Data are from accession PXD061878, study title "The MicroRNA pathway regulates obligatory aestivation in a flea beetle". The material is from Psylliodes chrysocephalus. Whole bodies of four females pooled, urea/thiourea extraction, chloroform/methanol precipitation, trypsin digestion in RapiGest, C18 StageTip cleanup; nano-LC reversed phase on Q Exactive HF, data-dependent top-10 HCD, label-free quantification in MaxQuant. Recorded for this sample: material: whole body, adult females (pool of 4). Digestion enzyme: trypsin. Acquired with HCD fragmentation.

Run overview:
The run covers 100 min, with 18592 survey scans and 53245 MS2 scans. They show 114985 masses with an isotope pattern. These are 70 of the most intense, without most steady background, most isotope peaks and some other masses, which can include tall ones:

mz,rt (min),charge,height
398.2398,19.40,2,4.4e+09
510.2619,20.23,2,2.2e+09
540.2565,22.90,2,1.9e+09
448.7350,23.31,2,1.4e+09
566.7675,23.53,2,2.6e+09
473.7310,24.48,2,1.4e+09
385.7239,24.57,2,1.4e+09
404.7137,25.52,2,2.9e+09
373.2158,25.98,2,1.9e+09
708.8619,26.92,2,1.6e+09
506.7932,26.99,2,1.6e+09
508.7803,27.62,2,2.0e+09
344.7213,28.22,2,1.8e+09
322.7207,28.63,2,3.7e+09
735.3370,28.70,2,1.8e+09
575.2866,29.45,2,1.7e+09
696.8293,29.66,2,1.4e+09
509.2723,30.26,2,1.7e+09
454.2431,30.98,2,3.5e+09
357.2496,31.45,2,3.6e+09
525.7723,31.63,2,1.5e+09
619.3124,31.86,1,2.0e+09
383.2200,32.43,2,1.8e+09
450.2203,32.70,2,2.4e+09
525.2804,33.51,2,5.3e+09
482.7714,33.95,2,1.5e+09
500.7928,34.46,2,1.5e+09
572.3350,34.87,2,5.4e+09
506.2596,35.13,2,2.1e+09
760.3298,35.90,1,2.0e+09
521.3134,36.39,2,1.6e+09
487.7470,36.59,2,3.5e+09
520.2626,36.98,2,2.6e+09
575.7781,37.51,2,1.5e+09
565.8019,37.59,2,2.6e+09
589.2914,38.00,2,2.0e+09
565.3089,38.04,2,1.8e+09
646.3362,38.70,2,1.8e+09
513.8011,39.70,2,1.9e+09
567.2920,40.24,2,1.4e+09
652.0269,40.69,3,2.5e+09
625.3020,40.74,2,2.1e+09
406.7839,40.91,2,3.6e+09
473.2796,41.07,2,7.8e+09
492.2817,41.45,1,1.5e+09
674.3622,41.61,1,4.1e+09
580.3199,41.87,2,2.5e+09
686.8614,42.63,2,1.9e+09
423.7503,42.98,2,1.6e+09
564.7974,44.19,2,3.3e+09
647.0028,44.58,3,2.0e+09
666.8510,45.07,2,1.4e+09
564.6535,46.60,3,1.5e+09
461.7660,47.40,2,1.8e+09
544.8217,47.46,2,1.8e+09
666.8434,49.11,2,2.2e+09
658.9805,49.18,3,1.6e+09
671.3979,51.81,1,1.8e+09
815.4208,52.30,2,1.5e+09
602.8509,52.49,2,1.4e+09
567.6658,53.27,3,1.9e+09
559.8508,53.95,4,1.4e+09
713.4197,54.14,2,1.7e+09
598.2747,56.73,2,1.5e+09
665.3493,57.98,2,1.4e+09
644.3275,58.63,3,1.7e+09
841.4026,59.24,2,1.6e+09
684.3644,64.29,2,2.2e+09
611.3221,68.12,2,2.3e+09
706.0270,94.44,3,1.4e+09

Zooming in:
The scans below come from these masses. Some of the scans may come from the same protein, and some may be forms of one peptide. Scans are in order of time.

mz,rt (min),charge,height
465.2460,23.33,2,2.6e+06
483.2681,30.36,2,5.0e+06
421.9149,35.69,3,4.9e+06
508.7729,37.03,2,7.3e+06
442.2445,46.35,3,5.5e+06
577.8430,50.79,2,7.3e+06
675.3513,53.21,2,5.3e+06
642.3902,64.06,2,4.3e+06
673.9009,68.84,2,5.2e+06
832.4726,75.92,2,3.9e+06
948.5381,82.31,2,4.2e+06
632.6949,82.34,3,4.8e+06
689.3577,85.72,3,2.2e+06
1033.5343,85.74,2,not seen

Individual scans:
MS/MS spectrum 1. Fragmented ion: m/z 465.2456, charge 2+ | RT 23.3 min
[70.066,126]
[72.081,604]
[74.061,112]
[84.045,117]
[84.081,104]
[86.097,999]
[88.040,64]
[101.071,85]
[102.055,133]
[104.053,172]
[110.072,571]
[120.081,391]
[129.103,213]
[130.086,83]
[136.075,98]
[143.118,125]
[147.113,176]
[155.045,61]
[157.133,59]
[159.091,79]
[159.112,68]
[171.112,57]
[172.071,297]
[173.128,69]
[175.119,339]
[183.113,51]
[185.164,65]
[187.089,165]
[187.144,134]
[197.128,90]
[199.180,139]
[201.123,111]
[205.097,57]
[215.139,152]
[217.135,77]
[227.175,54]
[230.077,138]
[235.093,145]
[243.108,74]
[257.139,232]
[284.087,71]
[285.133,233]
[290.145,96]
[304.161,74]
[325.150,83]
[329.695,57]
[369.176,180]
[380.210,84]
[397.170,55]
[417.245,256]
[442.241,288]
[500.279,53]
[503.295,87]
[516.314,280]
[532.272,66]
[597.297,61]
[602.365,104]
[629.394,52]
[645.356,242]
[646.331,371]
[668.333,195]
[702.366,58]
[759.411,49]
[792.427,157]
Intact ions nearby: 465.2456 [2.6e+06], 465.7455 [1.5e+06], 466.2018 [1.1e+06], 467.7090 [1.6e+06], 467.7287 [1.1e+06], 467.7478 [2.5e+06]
Call: HFLIEDR
Posterior probability: 95%
Not ruled out: -
Source protein: Protein transport protein Sec24C (PSYICH_LOCUS13853, A0A9P0GGX3)
Fragment annotation:
- 84.045: imm(E-H2O)
- 86.097: imm(L/I)
- 88.040: imm(D)
- 102.055: imm(E)
- 110.072: imm(H)
- 120.081: imm(F)
- 175.119: y1
- 257.139: a2
- 285.133: b2
- 290.145: y2
- 380.210: b3-H2O
- 532.272: y4
- 645.356: y5
- 792.427: y6

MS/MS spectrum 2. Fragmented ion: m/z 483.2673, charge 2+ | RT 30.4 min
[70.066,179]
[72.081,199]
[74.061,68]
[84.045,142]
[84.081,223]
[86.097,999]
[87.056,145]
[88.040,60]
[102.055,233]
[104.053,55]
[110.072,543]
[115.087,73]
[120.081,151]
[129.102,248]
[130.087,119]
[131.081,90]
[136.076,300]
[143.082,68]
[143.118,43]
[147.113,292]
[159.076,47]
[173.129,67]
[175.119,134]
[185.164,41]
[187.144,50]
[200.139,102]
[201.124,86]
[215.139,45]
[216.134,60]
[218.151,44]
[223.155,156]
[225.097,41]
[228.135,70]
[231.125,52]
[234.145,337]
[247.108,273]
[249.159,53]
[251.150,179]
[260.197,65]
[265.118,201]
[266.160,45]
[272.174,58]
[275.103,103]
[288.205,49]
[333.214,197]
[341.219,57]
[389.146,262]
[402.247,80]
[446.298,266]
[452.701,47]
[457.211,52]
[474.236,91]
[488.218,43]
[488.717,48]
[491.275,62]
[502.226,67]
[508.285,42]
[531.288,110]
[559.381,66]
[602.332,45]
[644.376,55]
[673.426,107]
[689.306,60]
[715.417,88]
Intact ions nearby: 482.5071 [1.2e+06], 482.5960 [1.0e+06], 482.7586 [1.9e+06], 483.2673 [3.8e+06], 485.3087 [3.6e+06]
Call: EYNILVSK
Posterior probability: 98%
Not ruled out: -
Source protein: tRNA-binding domain-containing protein (PSYICH_LOCUS9906, A0A9P0D349)
Fragment annotation:
- 72.081: imm(V)
- 84.045: imm(E-H2O)
- 84.081: imm(K-NH3)
- 86.097: imm(L/I)
- 87.056: imm(N)
- 102.055: a1
- 129.102: y1-H2O
- 130.087: y1-NH3
- 136.076: imm(Y)
- 147.113: y1
- 200.139: internal NI-CO
- 215.139: y4-NH3++
- 216.134: y2-H2O
- 228.135: internal NI
- 234.145: y2
- 265.118: a2
- 275.103: b2-H2O
- 333.214: y3
- 341.219: internal NIL
- 389.146: b3-H2O
- 446.298: y4
- 502.226: b4-H2O
- 559.381: y5
- 673.426: y6

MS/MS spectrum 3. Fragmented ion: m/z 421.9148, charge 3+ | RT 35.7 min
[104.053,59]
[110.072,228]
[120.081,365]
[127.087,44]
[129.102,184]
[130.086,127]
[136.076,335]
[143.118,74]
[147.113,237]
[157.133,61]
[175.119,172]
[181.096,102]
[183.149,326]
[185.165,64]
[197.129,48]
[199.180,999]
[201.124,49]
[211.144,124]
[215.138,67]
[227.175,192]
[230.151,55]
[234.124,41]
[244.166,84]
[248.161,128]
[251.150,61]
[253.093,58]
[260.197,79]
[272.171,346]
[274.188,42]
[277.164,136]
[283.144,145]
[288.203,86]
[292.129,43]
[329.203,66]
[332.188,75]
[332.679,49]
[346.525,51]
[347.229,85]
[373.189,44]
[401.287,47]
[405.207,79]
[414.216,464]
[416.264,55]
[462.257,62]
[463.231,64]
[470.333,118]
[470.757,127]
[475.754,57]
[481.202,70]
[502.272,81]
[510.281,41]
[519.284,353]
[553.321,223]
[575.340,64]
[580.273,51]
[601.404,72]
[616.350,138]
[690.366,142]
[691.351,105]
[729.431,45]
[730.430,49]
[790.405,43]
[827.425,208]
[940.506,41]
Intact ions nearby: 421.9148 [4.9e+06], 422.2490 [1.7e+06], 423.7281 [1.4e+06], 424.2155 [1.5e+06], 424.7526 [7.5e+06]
Call: LIPLHDIDVTK
Posterior probability: 99%
Not ruled out: -
Source protein: Protein transport protein Sec24C (PSYICH_LOCUS13853, A0A9P0GGX3)
Fragment annotation:
- 110.072: imm(H)
- 129.102: y1-H2O
- 130.086: y1-NH3
- 147.113: y1
- 183.149: internal IP-CO
- 199.180: a2
- 201.124: internal VT
- 211.144: internal IP
- 227.175: b2
- 230.151: y2-H2O
- 248.161: y2
- 251.150: internal LH
- 253.093: internal HD
- 346.525: y9+++
- 347.229: y3
- 405.207: y7-H2O++
- 414.216: y7++
- 462.257: y4
- 463.231: internal PLHD
- 470.757: y8++
- 481.202: internal HDID
- 510.281: y9-H2O++
- 519.284: y9++
- 575.340: y5
- 690.366: y6
- 827.425: y7
- 940.506: y8

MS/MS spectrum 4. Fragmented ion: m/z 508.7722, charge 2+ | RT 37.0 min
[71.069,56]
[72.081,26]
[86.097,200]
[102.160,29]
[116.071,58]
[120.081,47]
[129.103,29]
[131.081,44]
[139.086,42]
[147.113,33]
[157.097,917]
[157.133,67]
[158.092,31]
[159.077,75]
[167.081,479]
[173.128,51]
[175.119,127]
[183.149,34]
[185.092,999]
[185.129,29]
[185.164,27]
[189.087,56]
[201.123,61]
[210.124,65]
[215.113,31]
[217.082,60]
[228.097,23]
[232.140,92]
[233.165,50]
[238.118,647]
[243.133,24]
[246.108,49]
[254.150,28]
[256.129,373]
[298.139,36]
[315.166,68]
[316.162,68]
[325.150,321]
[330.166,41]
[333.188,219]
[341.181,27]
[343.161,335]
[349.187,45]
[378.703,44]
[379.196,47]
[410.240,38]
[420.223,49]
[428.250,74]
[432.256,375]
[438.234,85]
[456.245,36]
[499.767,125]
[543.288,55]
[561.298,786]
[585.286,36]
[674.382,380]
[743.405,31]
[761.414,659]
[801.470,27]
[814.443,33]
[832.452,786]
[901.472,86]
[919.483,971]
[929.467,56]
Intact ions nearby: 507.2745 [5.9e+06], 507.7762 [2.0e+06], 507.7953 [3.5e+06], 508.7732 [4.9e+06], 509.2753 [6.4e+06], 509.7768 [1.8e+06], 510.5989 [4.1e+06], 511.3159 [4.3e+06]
Call: not identified

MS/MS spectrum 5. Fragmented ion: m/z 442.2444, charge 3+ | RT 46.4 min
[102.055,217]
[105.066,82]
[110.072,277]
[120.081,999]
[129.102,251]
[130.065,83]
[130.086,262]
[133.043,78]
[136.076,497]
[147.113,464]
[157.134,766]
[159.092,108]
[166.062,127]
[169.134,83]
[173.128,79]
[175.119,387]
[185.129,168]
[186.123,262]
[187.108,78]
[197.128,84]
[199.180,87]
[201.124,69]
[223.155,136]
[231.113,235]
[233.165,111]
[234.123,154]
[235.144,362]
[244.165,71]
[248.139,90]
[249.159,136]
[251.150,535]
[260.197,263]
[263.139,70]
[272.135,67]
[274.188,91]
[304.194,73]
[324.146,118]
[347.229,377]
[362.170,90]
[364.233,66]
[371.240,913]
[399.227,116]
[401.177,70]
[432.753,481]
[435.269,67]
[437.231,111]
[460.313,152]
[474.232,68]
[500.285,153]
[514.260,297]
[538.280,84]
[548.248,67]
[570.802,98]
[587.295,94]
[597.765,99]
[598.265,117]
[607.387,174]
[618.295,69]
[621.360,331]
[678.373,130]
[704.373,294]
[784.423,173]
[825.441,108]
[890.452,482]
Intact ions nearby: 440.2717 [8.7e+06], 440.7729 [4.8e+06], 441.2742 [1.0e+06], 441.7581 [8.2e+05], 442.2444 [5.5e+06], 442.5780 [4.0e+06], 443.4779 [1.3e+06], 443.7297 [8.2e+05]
Call: ALLHWGFEPVR
Posterior probability: 99%
Not ruled out: -
Source protein: Contactin (PSYICH_LOCUS4697, A0A9P0CJN8)
Fragment annotation:
- 102.055: imm(E)
- 110.072: imm(H)
- 120.081: imm(F)
- 157.134: a2
- 159.092: imm(W)
- 169.134: internal PV-CO
- 175.119: y1
- 185.129: b2
- 186.123: y3++
- 197.128: internal PV
- 223.155: internal LH-CO
- 251.150: internal LH
- 274.188: y2
- 324.146: internal HW
- 364.233: internal LLH
- 371.240: y3
- 435.269: b4
- 437.231: internal LHW
- 500.285: y4
- 514.260: y8++
- 570.802: y9++
- 678.373: b6
- 704.373: y6
- 825.441: b7
- 890.452: y7

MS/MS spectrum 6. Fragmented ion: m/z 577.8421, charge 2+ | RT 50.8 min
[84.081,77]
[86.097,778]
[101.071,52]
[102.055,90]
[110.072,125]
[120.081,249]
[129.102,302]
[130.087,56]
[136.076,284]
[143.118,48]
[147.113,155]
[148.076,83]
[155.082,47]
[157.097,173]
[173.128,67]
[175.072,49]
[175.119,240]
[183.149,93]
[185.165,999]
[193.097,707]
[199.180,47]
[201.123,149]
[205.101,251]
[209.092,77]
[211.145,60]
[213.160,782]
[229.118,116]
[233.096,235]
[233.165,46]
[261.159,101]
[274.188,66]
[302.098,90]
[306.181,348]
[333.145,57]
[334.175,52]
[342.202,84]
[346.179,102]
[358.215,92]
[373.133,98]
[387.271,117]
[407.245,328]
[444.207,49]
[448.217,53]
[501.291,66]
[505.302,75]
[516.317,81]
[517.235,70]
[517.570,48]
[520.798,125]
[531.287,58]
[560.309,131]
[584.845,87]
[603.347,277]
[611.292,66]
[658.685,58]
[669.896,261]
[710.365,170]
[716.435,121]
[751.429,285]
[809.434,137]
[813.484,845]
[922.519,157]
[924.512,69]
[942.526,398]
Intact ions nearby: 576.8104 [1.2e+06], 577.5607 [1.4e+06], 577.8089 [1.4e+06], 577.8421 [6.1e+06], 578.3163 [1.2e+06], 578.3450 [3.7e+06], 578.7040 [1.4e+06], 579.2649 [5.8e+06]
Call: LVEPLSEIVR
Posterior probability: 99%
Not ruled out: -
Source protein: Contactin (PSYICH_LOCUS4697, A0A9P0CJN8)
Fragment annotation:
- 86.097: imm(L/I)
- 102.055: imm(E)
- 173.128: internal LS-CO
- 175.119: y1
- 183.149: internal PL-CO
- 185.165: a2
- 201.123: internal LS
- 211.145: internal PL
- 213.160: b2
- 229.118: internal VE
- 274.188: y2
- 342.202: b3
- 387.271: y3
- 407.245: y7++
- 516.317: y4
- 603.347: y5
- 716.435: y6
- 813.484: y7
- 924.512: y8-H2O
- 942.526: y8

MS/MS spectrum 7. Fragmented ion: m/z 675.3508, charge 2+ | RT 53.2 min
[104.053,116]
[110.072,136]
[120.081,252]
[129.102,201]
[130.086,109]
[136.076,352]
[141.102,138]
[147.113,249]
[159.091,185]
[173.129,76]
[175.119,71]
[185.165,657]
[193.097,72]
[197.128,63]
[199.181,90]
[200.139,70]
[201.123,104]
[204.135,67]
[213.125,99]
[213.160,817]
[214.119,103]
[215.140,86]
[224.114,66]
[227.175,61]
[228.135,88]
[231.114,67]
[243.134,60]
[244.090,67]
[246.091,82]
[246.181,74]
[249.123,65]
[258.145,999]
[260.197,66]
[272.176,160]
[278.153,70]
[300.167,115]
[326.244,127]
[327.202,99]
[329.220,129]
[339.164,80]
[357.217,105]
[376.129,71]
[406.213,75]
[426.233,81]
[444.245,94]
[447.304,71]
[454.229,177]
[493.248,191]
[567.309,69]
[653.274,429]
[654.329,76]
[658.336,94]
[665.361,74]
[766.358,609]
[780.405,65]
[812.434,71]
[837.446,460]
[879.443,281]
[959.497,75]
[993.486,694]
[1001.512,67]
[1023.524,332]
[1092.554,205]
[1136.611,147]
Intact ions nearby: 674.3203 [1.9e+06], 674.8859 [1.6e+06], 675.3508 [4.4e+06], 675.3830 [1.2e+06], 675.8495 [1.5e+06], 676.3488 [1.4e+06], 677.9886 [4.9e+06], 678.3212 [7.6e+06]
Call: SGLVNLLC[Carbamidomethyl]SQMK
Posterior probability: 99%
Not ruled out: -
Source protein: Protein transport protein Sec24C (PSYICH_LOCUS13853, A0A9P0GGX3)
Fragment annotation:
- 104.053: imm(M)
- 129.102: y1-H2O
- 130.086: y1-NH3
- 147.113: y1
- 258.145: b3
- 278.153: y2
- 327.202: internal LVN
- 329.220: a4
- 357.217: b4
- 376.129: internal C[Carbamidomethyl]SQ
- 406.213: y3
- 454.229: b5-NH3
- 493.248: y4
- 567.309: b6-NH3
- 653.274: y5
- 766.358: y6
- 879.443: y7
- 993.486: y8
- 1092.554: y9
Probably co-isolated: LVIWGANSYVVK, charge 2, m/z 674.89; its peaks: b2 213.160, y2 246.181, b3 326.244, y8 837.446, y9 1023.524, y10 1136.611

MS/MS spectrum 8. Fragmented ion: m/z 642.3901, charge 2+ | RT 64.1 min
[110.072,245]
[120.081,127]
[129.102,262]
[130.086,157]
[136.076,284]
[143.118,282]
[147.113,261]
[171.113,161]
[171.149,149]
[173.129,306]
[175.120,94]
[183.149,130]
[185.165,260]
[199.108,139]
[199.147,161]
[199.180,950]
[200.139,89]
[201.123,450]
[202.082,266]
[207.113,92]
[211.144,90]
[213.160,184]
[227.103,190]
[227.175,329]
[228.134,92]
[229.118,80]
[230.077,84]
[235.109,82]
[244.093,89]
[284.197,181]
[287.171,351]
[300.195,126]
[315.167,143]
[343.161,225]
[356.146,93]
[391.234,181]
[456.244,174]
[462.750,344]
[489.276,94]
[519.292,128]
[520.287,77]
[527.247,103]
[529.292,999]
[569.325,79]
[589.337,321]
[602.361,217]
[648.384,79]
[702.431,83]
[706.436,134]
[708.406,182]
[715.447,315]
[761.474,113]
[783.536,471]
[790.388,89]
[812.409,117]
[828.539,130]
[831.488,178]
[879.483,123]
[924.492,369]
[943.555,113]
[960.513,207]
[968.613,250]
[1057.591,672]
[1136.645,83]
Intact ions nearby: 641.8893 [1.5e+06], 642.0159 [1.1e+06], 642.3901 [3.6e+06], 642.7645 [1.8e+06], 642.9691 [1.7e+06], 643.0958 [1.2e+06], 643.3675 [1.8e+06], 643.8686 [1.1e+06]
Call: LINDIILNISR
Posterior probability: 99%
Not ruled out: -
Source protein: Protein transport protein Sec24C (PSYICH_LOCUS13853, A0A9P0GGX3)
Fragment annotation:
- 175.120: y1
- 199.180: a2
- 227.175: b2
- 315.167: internal NIS
- 343.161: internal IND
- 456.244: b4
- 489.276: y4
- 569.325: b5
- 602.361: y5
- 715.447: y6
- 828.539: y7
- 943.555: y8
- 1057.591: y9

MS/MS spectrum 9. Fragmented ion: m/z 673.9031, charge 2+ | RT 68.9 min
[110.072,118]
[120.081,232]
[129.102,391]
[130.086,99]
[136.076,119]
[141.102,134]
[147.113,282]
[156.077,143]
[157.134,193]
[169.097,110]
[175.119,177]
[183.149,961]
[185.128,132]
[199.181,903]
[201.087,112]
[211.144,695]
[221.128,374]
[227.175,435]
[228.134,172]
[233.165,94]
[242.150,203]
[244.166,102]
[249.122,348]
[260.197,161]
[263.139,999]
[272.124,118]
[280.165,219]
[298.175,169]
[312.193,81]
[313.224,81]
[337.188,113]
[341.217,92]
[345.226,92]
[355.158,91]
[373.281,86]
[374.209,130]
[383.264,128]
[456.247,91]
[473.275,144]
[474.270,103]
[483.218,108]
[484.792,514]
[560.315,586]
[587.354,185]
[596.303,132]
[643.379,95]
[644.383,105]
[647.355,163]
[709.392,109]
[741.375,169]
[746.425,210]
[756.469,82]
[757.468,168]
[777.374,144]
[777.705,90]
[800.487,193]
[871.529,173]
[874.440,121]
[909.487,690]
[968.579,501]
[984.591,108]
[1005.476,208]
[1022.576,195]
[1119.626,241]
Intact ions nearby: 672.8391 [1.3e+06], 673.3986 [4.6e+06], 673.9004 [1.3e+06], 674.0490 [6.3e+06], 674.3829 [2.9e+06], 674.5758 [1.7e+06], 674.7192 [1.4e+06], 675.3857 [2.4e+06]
Call: LLPLYVNC[Carbamidomethyl]LLK with an M+1 precursor
Posterior probability: 99%
Not ruled out: -
Source protein: Protein transport protein Sec24C (PSYICH_LOCUS13853, A0A9P0GGX3)
Fragment annotation:
- 129.102: y1-H2O
- 130.086: y1-NH3
- 136.076: imm(Y)
- 147.113: y1
- 199.181: a2
- 227.175: b2
- 260.197: y2
- 373.281: y3
- 374.209: internal PLY
- 473.275: internal PLYV
- 560.315: y9++
- 647.355: y5
- 746.425: y6
- 909.487: y7
- 1022.576: y8
- 1119.626: y9

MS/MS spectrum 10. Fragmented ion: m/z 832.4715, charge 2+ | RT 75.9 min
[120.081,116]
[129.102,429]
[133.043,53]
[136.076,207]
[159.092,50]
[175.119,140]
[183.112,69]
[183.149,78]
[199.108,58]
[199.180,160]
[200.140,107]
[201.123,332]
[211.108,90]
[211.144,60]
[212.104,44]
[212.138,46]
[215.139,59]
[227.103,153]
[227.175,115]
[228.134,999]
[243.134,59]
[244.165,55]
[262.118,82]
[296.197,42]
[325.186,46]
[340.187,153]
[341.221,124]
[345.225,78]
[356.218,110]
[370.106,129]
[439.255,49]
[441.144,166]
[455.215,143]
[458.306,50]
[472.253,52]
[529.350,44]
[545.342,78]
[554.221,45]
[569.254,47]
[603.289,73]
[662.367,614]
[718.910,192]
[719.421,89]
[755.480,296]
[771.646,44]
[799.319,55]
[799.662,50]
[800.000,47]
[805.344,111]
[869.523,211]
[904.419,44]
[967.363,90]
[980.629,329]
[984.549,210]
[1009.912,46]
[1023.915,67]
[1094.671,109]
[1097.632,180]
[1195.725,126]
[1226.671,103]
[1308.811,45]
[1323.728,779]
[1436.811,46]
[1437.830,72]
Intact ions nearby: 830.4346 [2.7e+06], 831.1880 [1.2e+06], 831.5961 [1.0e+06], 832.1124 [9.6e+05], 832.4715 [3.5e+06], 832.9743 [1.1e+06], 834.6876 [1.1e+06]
Call: INLPELDNPLSLAVR
Posterior probability: 99%
Not ruled out: -
Source protein: Protein transport protein Sec24C (PSYICH_LOCUS13853, A0A9P0GGX3)
Fragment annotation:
- 175.119: y1
- 183.112: internal LS-H2O
- 183.149: internal LP-CO
- 199.108: internal PE-CO
- 200.140: a2
- 201.123: internal LS
- 211.108: b2-NH3
- 211.144: internal LP
- 212.104: internal NP
- 215.139: internal EL-CO
- 227.103: internal PE
- 228.134: b2
- 243.134: internal EL
- 325.186: internal NLP
- 340.187: internal LPE
- 341.221: b3
- 345.225: y3
- 455.215: internal PELD
- 458.306: y4
- 545.342: y5
- 569.254: internal PELDN
- 662.367: y12++
- 718.910: y13++
- 755.480: y7
- 869.523: y8
- 984.549: y9
- 1097.632: y10
- 1226.671: y11
- 1323.728: y12
- 1436.811: y13

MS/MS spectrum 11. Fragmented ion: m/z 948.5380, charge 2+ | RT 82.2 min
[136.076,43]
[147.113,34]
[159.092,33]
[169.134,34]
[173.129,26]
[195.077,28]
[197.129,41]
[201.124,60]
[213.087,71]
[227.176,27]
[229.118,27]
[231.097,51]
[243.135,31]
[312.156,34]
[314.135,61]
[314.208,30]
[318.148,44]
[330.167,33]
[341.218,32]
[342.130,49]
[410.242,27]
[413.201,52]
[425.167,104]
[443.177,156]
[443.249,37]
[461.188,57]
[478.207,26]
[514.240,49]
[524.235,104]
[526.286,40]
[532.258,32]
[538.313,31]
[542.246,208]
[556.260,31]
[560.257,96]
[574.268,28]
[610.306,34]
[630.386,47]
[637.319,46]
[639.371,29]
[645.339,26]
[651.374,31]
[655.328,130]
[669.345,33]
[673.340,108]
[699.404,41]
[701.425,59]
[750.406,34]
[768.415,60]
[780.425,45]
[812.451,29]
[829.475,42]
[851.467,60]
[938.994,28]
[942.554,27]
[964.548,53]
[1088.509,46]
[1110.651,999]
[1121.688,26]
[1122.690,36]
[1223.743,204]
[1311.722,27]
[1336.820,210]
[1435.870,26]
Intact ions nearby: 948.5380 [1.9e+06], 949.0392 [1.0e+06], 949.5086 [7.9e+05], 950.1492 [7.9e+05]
Call: ETETVLLPAIQAGLEALK
Posterior probability: 99%
Not ruled out: -
Source protein: Protein transport protein Sec24C (PSYICH_LOCUS13853, A0A9P0GGX3)
Fragment annotation:
- 147.113: y1
- 173.129: internal TV-CO
- 201.124: internal TV
- 213.087: b2-H2O
- 227.176: internal LL
- 231.097: b2
- 243.135: internal LE
- 312.156: internal ETV-H2O
- 314.208: y3-NH3
- 330.167: internal ETV
- 342.130: b3-H2O
- 410.242: internal PAIQ
- 443.177: b4-H2O
- 443.249: y4-NH3
- 461.188: b4
- 532.258: a5
- 542.246: b5-H2O
- 560.257: b5
- 630.386: y6
- 655.328: b6-H2O
- 673.340: b6
- 701.425: y7
- 768.415: b7-H2O
- 812.451: y8-NH3
- 829.475: y8
- 942.554: y9
- 1110.651: y11
- 1223.743: y12
- 1336.820: y13
- 1435.870: y14

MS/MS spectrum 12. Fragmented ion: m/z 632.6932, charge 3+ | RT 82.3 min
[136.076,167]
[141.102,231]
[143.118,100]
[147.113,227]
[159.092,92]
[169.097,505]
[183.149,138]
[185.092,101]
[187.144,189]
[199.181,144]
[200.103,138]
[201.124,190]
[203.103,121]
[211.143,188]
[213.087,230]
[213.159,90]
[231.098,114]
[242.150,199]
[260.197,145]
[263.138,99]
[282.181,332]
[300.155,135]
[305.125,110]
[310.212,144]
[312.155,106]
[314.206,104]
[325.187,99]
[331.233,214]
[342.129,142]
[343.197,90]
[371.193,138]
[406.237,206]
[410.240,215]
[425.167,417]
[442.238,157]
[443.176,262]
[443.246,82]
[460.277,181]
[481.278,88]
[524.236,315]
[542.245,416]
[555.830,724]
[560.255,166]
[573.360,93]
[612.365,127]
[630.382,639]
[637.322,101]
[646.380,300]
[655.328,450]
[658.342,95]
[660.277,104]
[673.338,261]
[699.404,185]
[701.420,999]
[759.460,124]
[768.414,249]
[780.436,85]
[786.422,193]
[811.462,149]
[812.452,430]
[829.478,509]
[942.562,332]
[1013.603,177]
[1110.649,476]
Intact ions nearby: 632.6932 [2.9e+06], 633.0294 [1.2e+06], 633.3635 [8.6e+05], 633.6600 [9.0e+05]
The same neutral mass as scan 11, in a different charge state and at about the same time. Shared peaks include scan 11's b5, b6, y1, y6, y7, y8, y9 and y11.
Call: ETETVLLPAIQAGLEALK
Posterior probability: 99%
Not ruled out: -
Source protein: Protein transport protein Sec24C (PSYICH_LOCUS13853, A0A9P0GGX3)
Fragment annotation:
- 141.102: internal PA-CO
- 147.113: y1
- 169.097: internal PA
- 183.149: internal LP-CO
- 200.103: internal QA
- 201.124: internal TV
- 203.103: a2
- 211.143: internal LP
- 213.087: b2-H2O
- 213.159: internal VL
- 231.098: b2
- 242.150: internal IQ
- 260.197: y2
- 282.181: internal LPA
- 300.155: internal GLE
- 314.206: y3-NH3
- 331.233: y3
- 342.129: b3-H2O
- 371.193: internal AGLE
- 406.237: y8-H2O++
- 410.240: internal PAIQ
- 443.176: b4-H2O
- 443.246: y4-NH3
- 460.277: y4
- 481.278: internal PAIQA
- 542.245: b5-H2O
- 555.830: y11++
- 560.255: b5
- 573.360: y5
- 612.365: y12++
- 630.382: y6
- 655.328: b6-H2O
- 673.338: b6
- 701.420: y7
- 768.414: b7-H2O
- 786.422: b7
- 811.462: y8-H2O
- 812.452: y8-NH3
- 829.478: y8
- 942.562: y9
- 1013.603: y10
- 1110.649: y11

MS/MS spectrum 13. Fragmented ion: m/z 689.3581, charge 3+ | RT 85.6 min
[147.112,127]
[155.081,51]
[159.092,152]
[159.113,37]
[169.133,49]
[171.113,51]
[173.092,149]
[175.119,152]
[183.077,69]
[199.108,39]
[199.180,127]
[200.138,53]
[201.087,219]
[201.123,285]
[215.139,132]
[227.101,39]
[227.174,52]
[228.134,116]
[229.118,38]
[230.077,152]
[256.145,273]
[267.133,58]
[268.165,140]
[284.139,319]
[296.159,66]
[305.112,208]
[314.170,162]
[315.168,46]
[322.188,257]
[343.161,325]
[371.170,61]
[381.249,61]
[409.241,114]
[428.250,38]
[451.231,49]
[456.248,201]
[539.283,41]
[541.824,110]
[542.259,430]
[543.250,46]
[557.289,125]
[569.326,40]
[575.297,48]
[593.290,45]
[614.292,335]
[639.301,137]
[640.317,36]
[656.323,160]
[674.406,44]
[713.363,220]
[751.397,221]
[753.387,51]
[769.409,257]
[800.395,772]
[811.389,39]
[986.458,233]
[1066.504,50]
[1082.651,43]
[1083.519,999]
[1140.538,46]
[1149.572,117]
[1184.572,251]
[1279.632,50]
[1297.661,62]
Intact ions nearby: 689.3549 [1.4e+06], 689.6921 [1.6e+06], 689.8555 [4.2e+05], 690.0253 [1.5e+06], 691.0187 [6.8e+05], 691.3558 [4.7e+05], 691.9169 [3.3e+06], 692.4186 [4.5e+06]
Call: EAIIDNILTPWSVYEFR
Posterior probability: 99%
Not ruled out: -
Source protein: Contactin (PSYICH_LOCUS4697, A0A9P0CJN8)
Fragment annotation:
- 159.092: imm(W)
- 171.113: internal TP-CO
- 173.092: a2
- 175.119: y1
- 183.077: b2-H2O
- 199.108: internal TP
- 199.180: internal II-CO
- 200.138: internal NI-CO
- 201.087: b2
- 201.123: internal ID-CO
- 215.139: internal LT
- 227.174: internal II
- 228.134: internal NI
- 229.118: internal ID
- 230.077: internal DN
- 256.145: internal PW-CO
- 284.139: internal PW
- 296.159: b3-H2O
- 314.170: b3
- 322.188: y2
- 343.161: internal IDN
- 371.170: internal PWS
- 409.241: b4-H2O
- 451.231: y3
- 456.248: internal IIDN
- 542.259: y8++
- 614.292: y4
- 639.301: b6-NH3
- 640.317: y10-H2O++
- 656.323: b6
- 713.363: y5
- 751.397: b7-H2O
- 769.409: b7
- 800.395: y6
- 1066.504: y8-NH3
- 1083.519: y8
- 1184.572: y9
- 1279.632: y10-H2O
- 1297.661: y10

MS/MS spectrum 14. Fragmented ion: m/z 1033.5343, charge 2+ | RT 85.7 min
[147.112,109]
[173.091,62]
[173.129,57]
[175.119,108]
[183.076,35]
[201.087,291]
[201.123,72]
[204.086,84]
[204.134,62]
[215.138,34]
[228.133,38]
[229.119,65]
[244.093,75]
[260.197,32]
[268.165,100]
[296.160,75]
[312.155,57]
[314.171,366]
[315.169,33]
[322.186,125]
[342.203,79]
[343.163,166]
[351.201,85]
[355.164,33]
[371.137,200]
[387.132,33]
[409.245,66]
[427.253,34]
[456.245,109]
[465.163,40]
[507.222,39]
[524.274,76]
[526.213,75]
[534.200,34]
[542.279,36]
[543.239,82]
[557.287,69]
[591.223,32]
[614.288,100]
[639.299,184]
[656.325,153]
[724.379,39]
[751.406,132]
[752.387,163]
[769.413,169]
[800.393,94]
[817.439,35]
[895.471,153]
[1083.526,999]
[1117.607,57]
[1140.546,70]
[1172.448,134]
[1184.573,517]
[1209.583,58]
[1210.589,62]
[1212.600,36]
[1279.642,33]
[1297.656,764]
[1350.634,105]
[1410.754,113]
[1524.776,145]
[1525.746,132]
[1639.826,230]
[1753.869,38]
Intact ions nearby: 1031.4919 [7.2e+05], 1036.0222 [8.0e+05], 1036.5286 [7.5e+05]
Same neutral mass as scan 13, in a different charge state and at about the same time. Recurring here: scan 13's b7, y1, y2, y4, y6, y8, y9 and y10.
Call: EAIIDNILTPWSVYEFR
Posterior probability: 99%
Not ruled out: -
Source protein: Contactin (PSYICH_LOCUS4697, A0A9P0CJN8)
Fragment annotation:
- 173.091: a2
- 175.119: y1
- 183.076: b2-H2O
- 201.087: b2
- 201.123: internal ID-CO
- 215.138: internal LT
- 228.133: internal NI
- 229.119: internal ID
- 296.160: b3-H2O
- 314.171: b3
- 322.186: y2
- 342.203: internal IID
- 343.163: internal IDN
- 409.245: b4-H2O
- 427.253: b4
- 456.245: internal IIDN
- 524.274: b5-H2O
- 542.279: b5
- 614.288: y4
- 639.299: b6-NH3
- 656.325: b6
- 751.406: b7-H2O
- 752.387: b7-NH3
- 769.413: b7
- 800.393: y6
- 1083.526: y8
- 1184.573: y9
- 1279.642: y10-H2O
- 1297.656: y10
- 1410.754: y11
- 1524.776: y12
- 1639.826: y13

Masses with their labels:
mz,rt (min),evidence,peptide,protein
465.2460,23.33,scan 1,HFLIEDR,Protein transport protein Sec24C (A0A9P0GGX3)
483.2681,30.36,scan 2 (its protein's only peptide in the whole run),EYNILVSK,tRNA-binding domain-containing protein (A0A9P0D349) (rests on one peptide)
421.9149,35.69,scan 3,LIPLHDIDVTK,Protein transport protein Sec24C (A0A9P0GGX3)
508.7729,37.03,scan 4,not assigned,-
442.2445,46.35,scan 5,ALLHWGFEPVR,Contactin (A0A9P0CJN8)
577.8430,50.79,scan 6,LVEPLSEIVR,Contactin (A0A9P0CJN8)
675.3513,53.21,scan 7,SGLVNLLC[Carbamidomethyl]SQMK,Protein transport protein Sec24C (A0A9P0GGX3)
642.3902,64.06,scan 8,LINDIILNISR,Protein transport protein Sec24C (A0A9P0GGX3)
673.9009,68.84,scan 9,LLPLYVNC[Carbamidomethyl]LLK with an M+1 precursor,Protein transport protein Sec24C (A0A9P0GGX3)
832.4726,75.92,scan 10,INLPELDNPLSLAVR,Protein transport protein Sec24C (A0A9P0GGX3)
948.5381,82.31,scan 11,ETETVLLPAIQAGLEALK,Protein transport protein Sec24C (A0A9P0GGX3)
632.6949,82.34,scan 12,ETETVLLPAIQAGLEALK,Protein transport protein Sec24C (A0A9P0GGX3)
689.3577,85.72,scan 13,EAIIDNILTPWSVYEFR,Contactin (A0A9P0CJN8)
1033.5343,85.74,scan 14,EAIIDNILTPWSVYEFR,Contactin (A0A9P0CJN8)

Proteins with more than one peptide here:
- Scans 1, 3, 7, 8, 9, 10, 11 and 12: 7 peptides of Protein transport protein Sec24C (PSYICH_LOCUS13853, A0A9P0GGX3). These scans cover residues 780-791, 877-894, 998-1008, 1166-1176, 1214-1224, 1284-1298 and 1329-1335 of its 1359 residues.
- Scans 5, 6, 13 and 14: 3 peptides of Contactin (PSYICH_LOCUS4697, A0A9P0CJN8). These scans cover residues 234-244, 777-786 and 938-954 of its 1320 residues.